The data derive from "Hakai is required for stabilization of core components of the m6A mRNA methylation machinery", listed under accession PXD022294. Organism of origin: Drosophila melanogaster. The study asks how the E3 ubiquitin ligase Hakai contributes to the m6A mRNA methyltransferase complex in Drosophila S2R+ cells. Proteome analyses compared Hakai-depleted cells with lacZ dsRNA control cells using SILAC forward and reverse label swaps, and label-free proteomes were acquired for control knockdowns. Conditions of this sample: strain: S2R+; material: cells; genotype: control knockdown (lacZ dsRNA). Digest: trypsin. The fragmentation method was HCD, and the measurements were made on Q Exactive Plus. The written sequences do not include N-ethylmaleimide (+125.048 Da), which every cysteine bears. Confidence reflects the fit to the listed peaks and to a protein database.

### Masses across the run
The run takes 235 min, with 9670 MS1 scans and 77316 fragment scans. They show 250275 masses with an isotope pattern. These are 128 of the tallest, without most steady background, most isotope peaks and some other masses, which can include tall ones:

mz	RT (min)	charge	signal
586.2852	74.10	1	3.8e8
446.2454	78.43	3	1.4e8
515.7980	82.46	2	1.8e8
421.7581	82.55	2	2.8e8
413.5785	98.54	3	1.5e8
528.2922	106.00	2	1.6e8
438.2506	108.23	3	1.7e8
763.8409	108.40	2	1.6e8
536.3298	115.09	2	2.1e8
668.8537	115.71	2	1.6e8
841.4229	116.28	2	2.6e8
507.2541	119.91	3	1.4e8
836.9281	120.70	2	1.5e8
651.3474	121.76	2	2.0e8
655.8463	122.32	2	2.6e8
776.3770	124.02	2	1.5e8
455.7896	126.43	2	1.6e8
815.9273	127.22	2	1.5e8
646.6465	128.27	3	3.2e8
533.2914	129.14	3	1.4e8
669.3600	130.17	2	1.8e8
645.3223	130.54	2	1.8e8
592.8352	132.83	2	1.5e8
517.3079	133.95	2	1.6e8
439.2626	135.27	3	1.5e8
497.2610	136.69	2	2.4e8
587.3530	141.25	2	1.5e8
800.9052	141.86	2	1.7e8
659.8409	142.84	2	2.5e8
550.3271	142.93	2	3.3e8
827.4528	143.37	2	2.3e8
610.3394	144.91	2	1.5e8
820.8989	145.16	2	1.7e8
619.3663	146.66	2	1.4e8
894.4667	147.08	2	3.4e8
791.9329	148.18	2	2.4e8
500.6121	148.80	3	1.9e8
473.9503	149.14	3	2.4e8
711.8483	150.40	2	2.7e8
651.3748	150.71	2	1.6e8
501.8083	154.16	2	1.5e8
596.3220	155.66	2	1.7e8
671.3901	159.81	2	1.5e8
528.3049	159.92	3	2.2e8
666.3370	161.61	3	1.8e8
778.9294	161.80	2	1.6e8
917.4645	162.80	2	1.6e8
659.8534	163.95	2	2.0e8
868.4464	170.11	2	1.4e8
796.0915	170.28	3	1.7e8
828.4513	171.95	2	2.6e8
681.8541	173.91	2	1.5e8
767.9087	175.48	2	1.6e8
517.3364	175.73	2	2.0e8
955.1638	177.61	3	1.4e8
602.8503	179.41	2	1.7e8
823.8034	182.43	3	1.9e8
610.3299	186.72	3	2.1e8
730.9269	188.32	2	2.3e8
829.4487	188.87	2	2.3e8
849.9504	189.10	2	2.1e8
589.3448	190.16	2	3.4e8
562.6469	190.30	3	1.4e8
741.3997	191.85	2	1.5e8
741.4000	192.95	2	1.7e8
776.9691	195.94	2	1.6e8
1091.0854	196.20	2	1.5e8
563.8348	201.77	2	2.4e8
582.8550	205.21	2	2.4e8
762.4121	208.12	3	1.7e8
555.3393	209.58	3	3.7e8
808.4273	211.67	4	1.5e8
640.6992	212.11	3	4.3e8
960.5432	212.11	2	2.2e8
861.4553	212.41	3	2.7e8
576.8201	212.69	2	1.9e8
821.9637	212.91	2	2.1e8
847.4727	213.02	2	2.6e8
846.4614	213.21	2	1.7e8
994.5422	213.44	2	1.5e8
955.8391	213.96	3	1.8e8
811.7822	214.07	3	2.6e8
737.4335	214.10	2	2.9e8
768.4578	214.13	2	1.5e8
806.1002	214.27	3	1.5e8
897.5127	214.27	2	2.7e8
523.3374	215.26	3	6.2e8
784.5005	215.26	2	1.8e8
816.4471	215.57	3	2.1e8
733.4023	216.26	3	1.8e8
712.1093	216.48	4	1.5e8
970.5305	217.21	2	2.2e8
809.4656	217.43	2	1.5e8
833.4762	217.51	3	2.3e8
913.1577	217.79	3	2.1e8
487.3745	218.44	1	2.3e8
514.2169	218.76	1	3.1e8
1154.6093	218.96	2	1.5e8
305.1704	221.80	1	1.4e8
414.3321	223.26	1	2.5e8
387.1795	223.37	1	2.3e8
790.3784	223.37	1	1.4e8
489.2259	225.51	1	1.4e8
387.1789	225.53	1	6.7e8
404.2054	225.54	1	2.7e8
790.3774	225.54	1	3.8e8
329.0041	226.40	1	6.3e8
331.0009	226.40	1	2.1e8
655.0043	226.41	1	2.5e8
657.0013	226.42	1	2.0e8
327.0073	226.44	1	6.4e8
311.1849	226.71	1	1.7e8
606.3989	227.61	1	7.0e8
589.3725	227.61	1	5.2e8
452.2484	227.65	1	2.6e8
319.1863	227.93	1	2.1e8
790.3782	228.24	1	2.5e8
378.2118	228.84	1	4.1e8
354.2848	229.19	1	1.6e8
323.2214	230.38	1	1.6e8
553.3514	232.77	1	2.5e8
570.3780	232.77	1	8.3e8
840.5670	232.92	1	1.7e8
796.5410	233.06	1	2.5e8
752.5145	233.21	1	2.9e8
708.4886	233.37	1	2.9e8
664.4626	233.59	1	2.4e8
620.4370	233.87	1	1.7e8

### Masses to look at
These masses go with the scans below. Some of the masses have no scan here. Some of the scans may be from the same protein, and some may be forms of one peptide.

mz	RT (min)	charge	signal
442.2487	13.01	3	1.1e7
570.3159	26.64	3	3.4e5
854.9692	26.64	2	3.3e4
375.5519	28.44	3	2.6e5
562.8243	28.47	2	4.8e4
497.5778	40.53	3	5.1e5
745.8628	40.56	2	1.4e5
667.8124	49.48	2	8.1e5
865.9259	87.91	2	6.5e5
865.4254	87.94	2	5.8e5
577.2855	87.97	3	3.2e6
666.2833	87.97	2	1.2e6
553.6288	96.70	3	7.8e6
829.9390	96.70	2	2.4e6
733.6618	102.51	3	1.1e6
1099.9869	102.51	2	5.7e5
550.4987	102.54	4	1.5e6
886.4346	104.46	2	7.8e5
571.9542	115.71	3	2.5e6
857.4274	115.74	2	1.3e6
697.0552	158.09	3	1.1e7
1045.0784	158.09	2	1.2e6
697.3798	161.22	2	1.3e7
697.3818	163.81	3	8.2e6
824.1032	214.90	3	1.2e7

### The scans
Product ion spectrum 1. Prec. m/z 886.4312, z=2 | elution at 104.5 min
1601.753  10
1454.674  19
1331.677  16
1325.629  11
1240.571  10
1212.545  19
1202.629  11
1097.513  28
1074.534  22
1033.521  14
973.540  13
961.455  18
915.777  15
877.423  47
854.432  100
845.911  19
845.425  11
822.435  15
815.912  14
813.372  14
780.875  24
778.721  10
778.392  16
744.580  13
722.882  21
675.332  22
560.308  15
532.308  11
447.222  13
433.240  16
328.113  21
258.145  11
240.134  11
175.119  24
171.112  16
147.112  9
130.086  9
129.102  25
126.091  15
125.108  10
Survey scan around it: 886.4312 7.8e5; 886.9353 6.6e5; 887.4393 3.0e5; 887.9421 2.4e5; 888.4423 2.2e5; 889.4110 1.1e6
Proposed sequence: [Acetyl]-KFEIDGVQM[Oxidation]TTTTSR 90%
Source protein: Sterile20-like kinase, isoform B (Slik, Q9W179)
Ion assignments: b1 = 171.112 | y1 = 175.119 | b3 = 447.222 | a4 = 532.308 | b4 = 560.308 | b5 = 675.332 | y7 = 813.372 | p-64(2+) = 854.432 | p-18(2+) = 877.423 | y10-64 = 1033.521 | y10 = 1097.513 | y11 = 1212.545 | y12 = 1325.629 | y13 = 1454.674 | y14 = 1601.753

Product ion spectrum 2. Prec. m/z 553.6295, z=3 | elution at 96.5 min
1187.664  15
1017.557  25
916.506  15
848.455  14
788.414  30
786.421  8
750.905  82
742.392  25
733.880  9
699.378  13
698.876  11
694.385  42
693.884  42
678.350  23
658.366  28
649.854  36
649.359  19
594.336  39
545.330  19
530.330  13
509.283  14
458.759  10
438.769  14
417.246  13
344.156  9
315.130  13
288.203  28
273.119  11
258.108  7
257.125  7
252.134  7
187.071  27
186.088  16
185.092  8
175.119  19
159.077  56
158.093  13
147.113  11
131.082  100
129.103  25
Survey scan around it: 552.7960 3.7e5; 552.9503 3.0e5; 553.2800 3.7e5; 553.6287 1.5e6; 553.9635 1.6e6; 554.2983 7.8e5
Proposed sequence: SANAQGLTKEEIELR 99%
Source protein: Sterile20-like kinase, isoform B (Slik, Q9W179)
Ion assignments: a2 = 131.082 | y1-17 = 158.093 | b2 = 159.077 | y1 = 175.119 | int AN = 186.088 | int ANA = 257.125 | b3 = 273.119 | y2 = 288.203 | b4 = 344.156 | y3 = 417.246 | y7(2+) = 458.759 | y8(2+) = 509.283 | y4 = 530.330 | y10(2+) = 594.336 | y11-18(2+) = 649.359 | y11-17(2+) = 649.854 | y11(2+) = 658.366 | y12(2+) = 693.884 | y12(2+) 13C = 694.385 | b14-18(2+) = 733.880 | y13-17(2+) = 742.392 | y13(2+) = 750.905 | y14(2+) = 786.421 | y6 = 788.414 | y7 = 916.506 | y8 = 1017.557 | y10 = 1187.664

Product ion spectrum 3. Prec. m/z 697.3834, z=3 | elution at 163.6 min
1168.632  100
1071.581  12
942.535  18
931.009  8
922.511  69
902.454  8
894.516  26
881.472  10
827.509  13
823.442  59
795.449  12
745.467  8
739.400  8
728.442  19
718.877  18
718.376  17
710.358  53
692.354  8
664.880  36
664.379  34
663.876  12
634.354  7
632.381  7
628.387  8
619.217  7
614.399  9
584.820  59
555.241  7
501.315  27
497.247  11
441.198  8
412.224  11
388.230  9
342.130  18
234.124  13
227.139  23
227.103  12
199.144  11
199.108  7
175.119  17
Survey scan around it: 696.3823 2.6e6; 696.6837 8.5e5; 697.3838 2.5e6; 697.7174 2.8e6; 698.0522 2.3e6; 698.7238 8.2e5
Proposed sequence: RQPN[Deamidated]GVGIVPEDVNIIVNR 80%; else RQ[Deamidated]PNGVGIVPEDVNIIVNR 10%
The doubt is over which residue is modified.
Source protein: Sterile20-like kinase, isoform B (Slik, Q9W179)
Ion assignments (top candidate): y1 = 175.119 | int PE-28 = 199.108 | int PE = 227.103 | int PED = 342.130 | y3 = 388.230 | b8(2+) = 412.224 | int VPED = 441.198 | b4 = 497.247 | y4 = 501.315 | int PEDVN = 555.241 | y10(2+) = 584.820 | y5 = 614.399 | y11(2+) = 634.354 | b7-18 = 692.354 | b7 = 710.358 | y6 = 728.442 | a8 = 795.449 | b8 = 823.442 | y7 = 827.509 | a9 = 894.516 | b9 = 922.511 | y8 = 942.535 | y9 = 1071.581 | y10 = 1168.632

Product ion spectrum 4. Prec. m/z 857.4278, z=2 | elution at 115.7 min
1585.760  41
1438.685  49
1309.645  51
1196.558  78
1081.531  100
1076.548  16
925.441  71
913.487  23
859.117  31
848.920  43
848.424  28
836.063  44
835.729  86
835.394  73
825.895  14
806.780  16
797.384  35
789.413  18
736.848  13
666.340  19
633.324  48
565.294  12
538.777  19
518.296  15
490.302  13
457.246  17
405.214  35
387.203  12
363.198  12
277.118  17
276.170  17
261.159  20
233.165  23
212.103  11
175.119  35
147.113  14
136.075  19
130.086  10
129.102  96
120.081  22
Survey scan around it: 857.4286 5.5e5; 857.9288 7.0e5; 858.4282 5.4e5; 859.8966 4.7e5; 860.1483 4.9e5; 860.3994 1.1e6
Proposed sequence: KFEIDGVQMTTTTSR 99%
Source protein: Sterile20-like kinase, isoform B (Slik, Q9W179)
Ion assignments: immonium F = 120.081 | y1 = 175.119 | b2 = 276.170 | int FE = 277.118 | y3 = 363.198 | b3-18 = 387.203 | b3 = 405.214 | a4 = 490.302 | b4 = 518.296 | y5 = 565.294 | b5 = 633.324 | y6 = 666.340 | b7 = 789.413 | y7 = 797.384 | p-18(2+) = 848.424 | p-17(2+) = 848.920 | y8 = 925.441 | y10 = 1081.531 | y11 = 1196.558 | y12 = 1309.645 | y13 = 1438.685 | y14 = 1585.760

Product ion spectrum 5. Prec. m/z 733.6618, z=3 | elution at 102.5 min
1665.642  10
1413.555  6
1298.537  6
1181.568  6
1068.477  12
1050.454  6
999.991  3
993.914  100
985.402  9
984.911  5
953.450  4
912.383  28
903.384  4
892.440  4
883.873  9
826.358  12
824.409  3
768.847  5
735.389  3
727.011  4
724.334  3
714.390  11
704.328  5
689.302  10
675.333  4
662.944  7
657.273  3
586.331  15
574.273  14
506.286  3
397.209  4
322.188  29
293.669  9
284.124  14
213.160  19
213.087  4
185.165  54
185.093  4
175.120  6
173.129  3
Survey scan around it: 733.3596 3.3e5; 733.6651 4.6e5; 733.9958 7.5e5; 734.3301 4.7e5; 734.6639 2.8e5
Proposed sequence: VIYGDDENGRIYDDHDFR 99%
Source protein: Sterile20-like kinase, isoform B (Slik, Q9W179)
Ion assignments: y1 = 175.120 | a2 = 185.165 | b2 = 213.160 | y2 = 322.188 | y4 = 574.273 | y16(3+) = 662.944 | y5 = 689.302 | y11(2+) = 704.328 | y12(2+) = 768.847 | y13(2+) = 826.358 | y14(2+) = 883.873 | y15-18(2+) = 903.384 | y15(2+) = 912.383 | y16-18(2+) = 984.911 | y16-17(2+) = 985.402 | y16(2+) = 993.914 | y17(2+) = 1050.454

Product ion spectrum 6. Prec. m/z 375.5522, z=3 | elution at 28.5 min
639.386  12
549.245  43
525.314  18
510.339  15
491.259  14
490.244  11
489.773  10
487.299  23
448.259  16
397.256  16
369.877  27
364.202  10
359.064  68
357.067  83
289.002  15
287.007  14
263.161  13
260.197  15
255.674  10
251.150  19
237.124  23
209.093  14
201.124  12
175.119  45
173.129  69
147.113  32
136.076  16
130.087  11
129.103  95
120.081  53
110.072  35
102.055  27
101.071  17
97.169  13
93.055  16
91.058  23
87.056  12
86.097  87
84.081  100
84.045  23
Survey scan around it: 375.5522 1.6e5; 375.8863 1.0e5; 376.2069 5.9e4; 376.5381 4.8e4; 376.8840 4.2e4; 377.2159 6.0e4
Proposed sequence: KQQTELHLK 99%
Source protein: Sterile20-like kinase, isoform B (Slik, Q9W179)
Ion assignments: immonium E-18 = 84.045 | immonium K-17 = 84.081 | immonium L/I = 86.097 | immonium Q = 101.071 | immonium E = 102.055 | immonium H = 110.072 | b2-18(2+) = 120.081 | y1-18 = 129.103 | y1-17 = 130.087 | y1 = 147.113 | y4(2+) = 255.674 | y2 = 260.197 | p-17(3+) = 369.877 | y3 = 397.256 | b8(2+) = 489.773 | y4 = 510.339 | y5 = 639.386

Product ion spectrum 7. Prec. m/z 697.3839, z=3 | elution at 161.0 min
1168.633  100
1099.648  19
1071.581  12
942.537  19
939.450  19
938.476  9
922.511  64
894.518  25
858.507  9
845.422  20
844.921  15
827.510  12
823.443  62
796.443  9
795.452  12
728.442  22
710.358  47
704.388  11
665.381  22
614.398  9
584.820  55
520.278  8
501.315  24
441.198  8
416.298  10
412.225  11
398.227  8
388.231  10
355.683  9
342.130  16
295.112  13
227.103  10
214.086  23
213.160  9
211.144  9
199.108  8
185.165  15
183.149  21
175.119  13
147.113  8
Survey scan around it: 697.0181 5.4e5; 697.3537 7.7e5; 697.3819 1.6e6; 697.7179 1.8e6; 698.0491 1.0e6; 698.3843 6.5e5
Proposed sequence: RQPN[Deamidated]GVGIVPEDVNIIVNR 80%; else RQ[Deamidated]PNGVGIVPEDVNIIVNR 15%
The doubt is over which residue is modified.
Source protein: Sterile20-like kinase, isoform B (Slik, Q9W179)
Ion assignments (top candidate): y1 = 175.119 | int IV-28 = 185.165 | int PE-28 = 199.108 | int IV = 213.160 | int PE = 227.103 | int PED = 342.130 | b7(2+) = 355.683 | y3 = 388.231 | b8(2+) = 412.225 | int VPED = 441.198 | y4 = 501.315 | y10(2+) = 584.820 | y5 = 614.398 | b7 = 710.358 | y6 = 728.442 | a8 = 795.452 | b8 = 823.443 | y7 = 827.510 | a9 = 894.518 | b9 = 922.511 | y8 = 942.537 | y9 = 1071.581 | y10 = 1168.633

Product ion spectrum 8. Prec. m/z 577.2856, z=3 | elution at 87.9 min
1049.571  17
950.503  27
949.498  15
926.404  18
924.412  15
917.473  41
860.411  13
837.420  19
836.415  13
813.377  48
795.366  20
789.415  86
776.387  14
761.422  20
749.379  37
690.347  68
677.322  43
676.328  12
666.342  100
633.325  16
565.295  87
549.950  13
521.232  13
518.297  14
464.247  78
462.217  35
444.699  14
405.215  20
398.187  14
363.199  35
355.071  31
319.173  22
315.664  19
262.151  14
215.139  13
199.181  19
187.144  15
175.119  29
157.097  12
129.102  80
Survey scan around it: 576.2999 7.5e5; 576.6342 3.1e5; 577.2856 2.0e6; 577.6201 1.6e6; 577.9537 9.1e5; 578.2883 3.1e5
Compared with scan 4, the neutral mass is about 15.99 Da heavier. Shared peaks include that scan's b3, b4, b5, b7, y1, y3, y5 and y6. Moved by the same mass: that scan's y7 to 813.377.
Proposed sequence: KFEIDGVQM[Oxidation]TTTTSR 99%
Source protein: Sterile20-like kinase, isoform B (Slik, Q9W179)
Ion assignments: int GV-28 = 129.102 | int GV = 157.097 | y1 = 175.119 | y2 = 262.151 | y3 = 363.199 | y7-18(2+) = 398.187 | b3 = 405.215 | y8-18(2+) = 462.217 | y4 = 464.247 | b4 = 518.297 | y5 = 565.295 | b5 = 633.325 | y6 = 666.342 | b6 = 690.347 | y7-64 = 749.379 | a7 = 761.422 | b7 = 789.415 | y7-18 = 795.366 | y7 = 813.377 | b8 = 917.473 | y8-17 = 924.412

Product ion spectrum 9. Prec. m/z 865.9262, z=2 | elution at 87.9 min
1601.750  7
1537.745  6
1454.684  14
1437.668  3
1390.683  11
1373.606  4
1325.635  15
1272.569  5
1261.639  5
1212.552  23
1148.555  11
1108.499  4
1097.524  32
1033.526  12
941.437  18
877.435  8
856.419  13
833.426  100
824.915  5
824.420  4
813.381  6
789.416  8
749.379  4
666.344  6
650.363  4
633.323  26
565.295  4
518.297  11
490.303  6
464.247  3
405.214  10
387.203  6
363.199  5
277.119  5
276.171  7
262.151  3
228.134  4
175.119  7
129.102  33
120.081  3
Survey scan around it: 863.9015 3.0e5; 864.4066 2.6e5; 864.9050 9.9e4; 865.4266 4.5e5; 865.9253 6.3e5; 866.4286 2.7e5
Proposed sequence: KFEIDGVQM[Oxidation]TTTTSR with an M+1 precursor 99%
Source protein: Sterile20-like kinase, isoform B (Slik, Q9W179)
Ion assignments: immonium F = 120.081 | y1 = 175.119 | int VQ = 228.134 | y2 = 262.151 | b2 = 276.171 | int FE = 277.119 | y3 = 363.199 | b3-18 = 387.203 | b3 = 405.214 | y4 = 464.247 | a4 = 490.303 | b4 = 518.297 | y5 = 565.295 | b5 = 633.323 | y6 = 666.344 | y7-64 = 749.379 | b7 = 789.416 | y7 = 813.381 | p-64(2+) = 833.426 | p-18(2+) = 856.419 | y8-64 = 877.435 | y8 = 941.437 | y10-64 = 1033.526 | y10 = 1097.524 | y11-64 = 1148.555 | y11 = 1212.552 | y12-64 = 1261.639 | y12 = 1325.635 | y13-64 = 1390.683 | y13 = 1454.684 | y14-64 = 1537.745 | y14 = 1601.750

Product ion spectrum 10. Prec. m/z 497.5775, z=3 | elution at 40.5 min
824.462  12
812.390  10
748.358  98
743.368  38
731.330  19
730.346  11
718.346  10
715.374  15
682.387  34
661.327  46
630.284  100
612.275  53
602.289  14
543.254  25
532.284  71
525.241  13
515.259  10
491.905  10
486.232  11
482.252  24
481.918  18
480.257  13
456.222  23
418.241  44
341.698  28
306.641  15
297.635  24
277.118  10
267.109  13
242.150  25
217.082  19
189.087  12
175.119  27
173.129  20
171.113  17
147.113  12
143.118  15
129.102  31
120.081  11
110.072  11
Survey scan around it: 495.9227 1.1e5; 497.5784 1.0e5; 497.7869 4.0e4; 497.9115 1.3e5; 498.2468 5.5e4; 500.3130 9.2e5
Proposed sequence: RSPDSSLSENGSVR 99%
Source protein: Sterile20-like kinase, isoform B (Slik, Q9W179)
Ion assignments: y1 = 175.119 | int SE-28 = 189.087 | int SE = 217.082 | b6-18(2+) = 306.641 | y4 = 418.241 | b4 = 456.222 | p-17(3+) = 491.905 | y5-17 = 515.259 | b5-18 = 525.241 | y5 = 532.284 | b5 = 543.254 | a6 = 602.289 | b6-18 = 612.275 | b6 = 630.284 | y6 = 661.327 | a7 = 715.374 | y7-18 = 730.346 | y7-17 = 731.330 | b7 = 743.368 | y7 = 748.358 | b8-18 = 812.390

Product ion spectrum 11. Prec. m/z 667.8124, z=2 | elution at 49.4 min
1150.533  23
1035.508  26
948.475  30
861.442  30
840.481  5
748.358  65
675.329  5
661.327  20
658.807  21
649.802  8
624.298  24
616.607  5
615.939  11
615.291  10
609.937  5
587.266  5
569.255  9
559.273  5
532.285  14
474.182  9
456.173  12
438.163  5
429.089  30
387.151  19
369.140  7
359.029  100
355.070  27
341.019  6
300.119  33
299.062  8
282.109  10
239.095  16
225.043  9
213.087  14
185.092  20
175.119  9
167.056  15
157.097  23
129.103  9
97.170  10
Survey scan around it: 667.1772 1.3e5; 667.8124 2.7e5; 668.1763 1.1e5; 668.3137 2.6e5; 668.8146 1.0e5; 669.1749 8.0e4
Against scan 10, the neutral mass is about 156.10 Da lighter. Shared peaks include scan 10's y1, y5, y6 and y7. Moved by the same mass: that scan's b4 to 300.119 (b3 here), b5 to 387.151 (b4 here), b6 to 474.182 (b5 here), b7 to 587.266 (b6 here).
Proposed sequence: SPDSSLSENGSVR 99%
Source protein: Sterile20-like kinase, isoform B (Slik, Q9W179)
Ion assignments: a2 = 157.097 | y1 = 175.119 | b2 = 185.092 | int PD = 213.087 | b3-18 = 282.109 | b3 = 300.119 | b4-18 = 369.140 | b4 = 387.151 | b5-18 = 456.173 | b5 = 474.182 | y5 = 532.285 | a6 = 559.273 | b6-18 = 569.255 | b6 = 587.266 | y12-18(2+) = 615.291 | y12(2+) = 624.298 | p-18(2+) = 658.807 | y6 = 661.327 | y7 = 748.358 | y8 = 861.442 | y9 = 948.475 | y10 = 1035.508 | y11 = 1150.533

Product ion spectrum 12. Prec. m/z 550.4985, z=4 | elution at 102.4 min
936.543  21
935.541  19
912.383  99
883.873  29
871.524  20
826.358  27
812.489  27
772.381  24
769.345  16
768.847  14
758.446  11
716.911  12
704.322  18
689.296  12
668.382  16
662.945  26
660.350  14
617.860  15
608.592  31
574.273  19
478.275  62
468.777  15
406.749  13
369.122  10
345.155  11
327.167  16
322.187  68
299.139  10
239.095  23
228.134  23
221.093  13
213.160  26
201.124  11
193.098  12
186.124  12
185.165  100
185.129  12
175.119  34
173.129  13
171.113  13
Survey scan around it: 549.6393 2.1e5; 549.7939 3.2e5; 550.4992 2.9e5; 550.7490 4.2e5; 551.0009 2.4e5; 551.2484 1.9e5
The same neutral mass as scan 5, at another charge and at about the same time. Recurring here: scan 5's y4, y5, y11(2+), y12(2+), y13(2+), y14(2+), y15(2+) and y16(3+).
Proposed sequence: VIYGDDENGRIYDDHDFR 99%
Source protein: Sterile20-like kinase, isoform B (Slik, Q9W179)
Ion assignments: y1 = 175.119 | a2 = 185.165 | int YG-28 = 193.098 | b2 = 213.160 | int YG = 221.093 | y2 = 322.187 | y5(2+) = 345.155 | y4 = 574.273 | y15(3+) = 608.592 | y16(3+) = 662.945 | y5 = 689.296 | y11(2+) = 704.322 | y12(2+) = 768.847 | y12(2+) 13C = 769.345 | y13(2+) = 826.358 | y14(2+) = 883.873 | y15(2+) = 912.383

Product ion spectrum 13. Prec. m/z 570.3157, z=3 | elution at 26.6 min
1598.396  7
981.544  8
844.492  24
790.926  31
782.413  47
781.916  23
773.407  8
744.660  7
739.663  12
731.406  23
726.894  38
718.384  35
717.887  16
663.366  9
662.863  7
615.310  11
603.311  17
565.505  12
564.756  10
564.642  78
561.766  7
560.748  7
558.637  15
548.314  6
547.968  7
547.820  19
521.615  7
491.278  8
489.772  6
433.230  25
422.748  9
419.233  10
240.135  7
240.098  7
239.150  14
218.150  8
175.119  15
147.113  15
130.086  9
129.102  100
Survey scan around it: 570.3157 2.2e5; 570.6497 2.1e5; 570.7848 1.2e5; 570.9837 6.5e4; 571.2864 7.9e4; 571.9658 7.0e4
Relative to scan 6, the neutral mass is about 584.29 Da heavier. Recurring here: that scan's b8(2+) and y1. Moved by the same mass, divided by the ion's charge: scan 6's y2 to 844.492 (y7 here), y3 to 981.544 (y8 here), y4(2+) to 547.820 (y9(2+) here).
Proposed sequence: KQQTELHLKEQQAK 99%
Source protein: Sterile20-like kinase, isoform B (Slik, Q9W179)
Ion assignments: y1-18 = 129.102 | y1-17 = 130.086 | y1 = 147.113 | y2 = 218.150 | b2-18 = 239.150 | b2-17 = 240.135 | y7(2+) = 422.748 | b7(2+) = 433.230 | b8(2+) = 489.772 | y8(2+) = 491.278 | y9(2+) = 547.820 | p-17(3+) = 564.642 | y5 = 603.311 | b5 = 615.310 | y11(2+) = 662.863 | y11(2+) 13C = 663.366 | y12-18(2+) = 717.887 | y12-17(2+) = 718.384 | y12(2+) = 726.894 | y6 = 731.406 | b13-17(2+) = 773.407 | b13(2+) = 781.916 | y13-17(2+) = 782.413 | y13(2+) = 790.926 | y7 = 844.492 | y8 = 981.544

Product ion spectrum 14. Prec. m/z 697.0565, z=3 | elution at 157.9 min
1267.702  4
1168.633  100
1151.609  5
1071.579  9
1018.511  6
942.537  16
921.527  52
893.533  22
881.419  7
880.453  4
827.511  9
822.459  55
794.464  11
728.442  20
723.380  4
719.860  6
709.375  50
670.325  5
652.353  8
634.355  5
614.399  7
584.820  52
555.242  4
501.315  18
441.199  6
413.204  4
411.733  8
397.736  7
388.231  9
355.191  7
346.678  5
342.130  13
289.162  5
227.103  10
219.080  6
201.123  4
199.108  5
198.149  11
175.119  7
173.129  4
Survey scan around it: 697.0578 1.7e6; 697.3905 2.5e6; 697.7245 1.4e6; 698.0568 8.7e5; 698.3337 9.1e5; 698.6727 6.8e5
Proposed sequence: RQPNGVGIVPEDVNIIVNR 99%
Source protein: Sterile20-like kinase, isoform B (Slik, Q9W179)
Ion assignments: y1 = 175.119 | int PE-28 = 199.108 | int PE = 227.103 | y2 = 289.162 | int PED = 342.130 | b7-17(2+) = 346.678 | b7(2+) = 355.191 | y3 = 388.231 | b8(2+) = 411.733 | int VPED = 441.199 | y4 = 501.315 | int PEDVN = 555.242 | y10(2+) = 584.820 | y5 = 614.399 | y11(2+) = 634.355 | b6 = 652.353 | b7 = 709.375 | y6 = 728.442 | a8 = 794.464 | b8 = 822.459 | y7 = 827.511 | a9 = 893.533 | b9 = 921.527 | y8 = 942.537 | y9 = 1071.579 | y10-17 = 1151.609 | y10 = 1168.633 | y11 = 1267.702

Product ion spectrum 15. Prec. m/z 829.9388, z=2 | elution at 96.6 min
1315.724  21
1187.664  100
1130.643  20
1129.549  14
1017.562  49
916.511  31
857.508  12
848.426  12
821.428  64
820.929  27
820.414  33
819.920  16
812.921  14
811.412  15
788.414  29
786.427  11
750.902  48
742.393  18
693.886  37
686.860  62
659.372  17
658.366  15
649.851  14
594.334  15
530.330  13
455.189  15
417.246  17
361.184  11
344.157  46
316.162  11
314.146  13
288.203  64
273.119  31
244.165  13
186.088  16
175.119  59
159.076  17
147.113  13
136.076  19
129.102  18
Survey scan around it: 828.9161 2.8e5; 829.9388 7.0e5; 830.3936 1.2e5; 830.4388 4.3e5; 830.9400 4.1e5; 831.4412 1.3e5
The same neutral mass as scan 2, in a different charge state and at about the same time. Shared peaks include scan 2's y7, y8, y10, y10(2+), y11(2+), y12(2+), y13(2+) and y14(2+).
Proposed sequence: SANAQGLTKEEIELR 99%
Source protein: Sterile20-like kinase, isoform B (Slik, Q9W179)
Ion assignments: b2 = 159.076 | y1 = 175.119 | int AN = 186.088 | b3 = 273.119 | y2 = 288.203 | int NAQ = 314.146 | a4 = 316.162 | b4 = 344.157 | y3 = 417.246 | b5-17 = 455.189 | y4 = 530.330 | y10(2+) = 594.334 | y11-17(2+) = 649.851 | y11(2+) = 658.366 | y5 = 659.372 | y12(2+) = 693.886 | y13-17(2+) = 742.393 | y13(2+) = 750.902 | y14(2+) = 786.427 | y6 = 788.414 | p-18(2+) = 820.929 | p-17(2+) = 821.428 | y7 = 916.511 | y8 = 1017.562 | b11 = 1129.549 | y9 = 1130.643 | y10 = 1187.664 | y11 = 1315.724

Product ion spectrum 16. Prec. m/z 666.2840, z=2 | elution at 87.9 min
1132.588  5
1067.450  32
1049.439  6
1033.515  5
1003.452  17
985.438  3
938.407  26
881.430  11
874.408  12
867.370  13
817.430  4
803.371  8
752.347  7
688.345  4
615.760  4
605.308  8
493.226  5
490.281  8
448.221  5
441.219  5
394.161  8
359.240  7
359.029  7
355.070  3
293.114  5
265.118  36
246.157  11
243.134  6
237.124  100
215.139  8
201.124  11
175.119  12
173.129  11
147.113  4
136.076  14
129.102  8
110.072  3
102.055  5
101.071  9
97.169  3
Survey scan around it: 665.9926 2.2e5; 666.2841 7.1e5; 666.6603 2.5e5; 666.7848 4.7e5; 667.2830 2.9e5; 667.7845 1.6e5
Proposed sequence: TYEADM[Oxidation]DMLAR 99%
Source protein: Sterile20-like kinase, isoform B (Slik, Q9W179)
Ion assignments: immonium E = 102.055 | immonium Y = 136.076 | y1 = 175.119 | a2 = 237.124 | y2 = 246.157 | b2 = 265.118 | int YE = 293.114 | y3 = 359.240 | b3 = 394.161 | y4 = 490.281 | y5 = 605.308 | y10(2+) = 615.760 | y6-64 = 688.345 | y6 = 752.347 | y7-64 = 803.371 | y7 = 867.370 | y8-64 = 874.408 | y8 = 938.407 | y9-64 = 1003.452 | y9-18 = 1049.439 | y9 = 1067.450

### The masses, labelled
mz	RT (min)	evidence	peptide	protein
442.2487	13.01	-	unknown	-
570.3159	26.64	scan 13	KQQTELHLKEQQAK	Slik
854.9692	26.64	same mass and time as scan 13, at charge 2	KQQTELHLKEQQAK	Slik
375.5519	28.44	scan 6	KQQTELHLK	Slik
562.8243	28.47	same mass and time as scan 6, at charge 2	KQQTELHLK	Slik
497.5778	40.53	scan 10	RSPDSSLSENGSVR	Slik
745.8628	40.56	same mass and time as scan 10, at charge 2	RSPDSSLSENGSVR	Slik
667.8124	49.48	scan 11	SPDSSLSENGSVR	Slik
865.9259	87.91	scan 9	KFEIDGVQM[Oxidation]TTTTSR with an M+1 precursor	Slik
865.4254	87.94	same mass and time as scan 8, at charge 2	KFEIDGVQM[Oxidation]TTTTSR	Slik
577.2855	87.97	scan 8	KFEIDGVQM[Oxidation]TTTTSR	Slik
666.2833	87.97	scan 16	TYEADM[Oxidation]DMLAR	Slik
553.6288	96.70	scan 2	SANAQGLTKEEIELR	Slik
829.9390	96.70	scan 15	SANAQGLTKEEIELR	Slik
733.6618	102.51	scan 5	VIYGDDENGRIYDDHDFR	Slik
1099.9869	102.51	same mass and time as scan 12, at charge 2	VIYGDDENGRIYDDHDFR	Slik
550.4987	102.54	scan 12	VIYGDDENGRIYDDHDFR	Slik
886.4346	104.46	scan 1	[Acetyl]-KFEIDGVQM[Oxidation]TTTTSR	Slik
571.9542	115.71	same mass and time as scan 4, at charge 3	KFEIDGVQMTTTTSR	Slik
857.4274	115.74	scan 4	KFEIDGVQMTTTTSR	Slik
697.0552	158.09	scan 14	RQPNGVGIVPEDVNIIVNR	Slik
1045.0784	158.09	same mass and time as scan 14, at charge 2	RQPNGVGIVPEDVNIIVNR	Slik
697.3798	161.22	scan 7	RQPN[Deamidated]GVGIVPEDVNIIVNR (site uncertain)	Slik
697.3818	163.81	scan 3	RQPN[Deamidated]GVGIVPEDVNIIVNR (site uncertain)	Slik
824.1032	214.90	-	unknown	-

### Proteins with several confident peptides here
- Scans 1, 2, 3, 4, 5, 6, 7, 8, 9, 10, 11, 12, 13, 14, 15 and 16: 9 peptides of Sterile20-like kinase, isoform B (Slik, Q9W179). These scans cover residues 756-774, 780-793, 875-889, 901-933, 949-962 and 979-989 of its 1703 residues.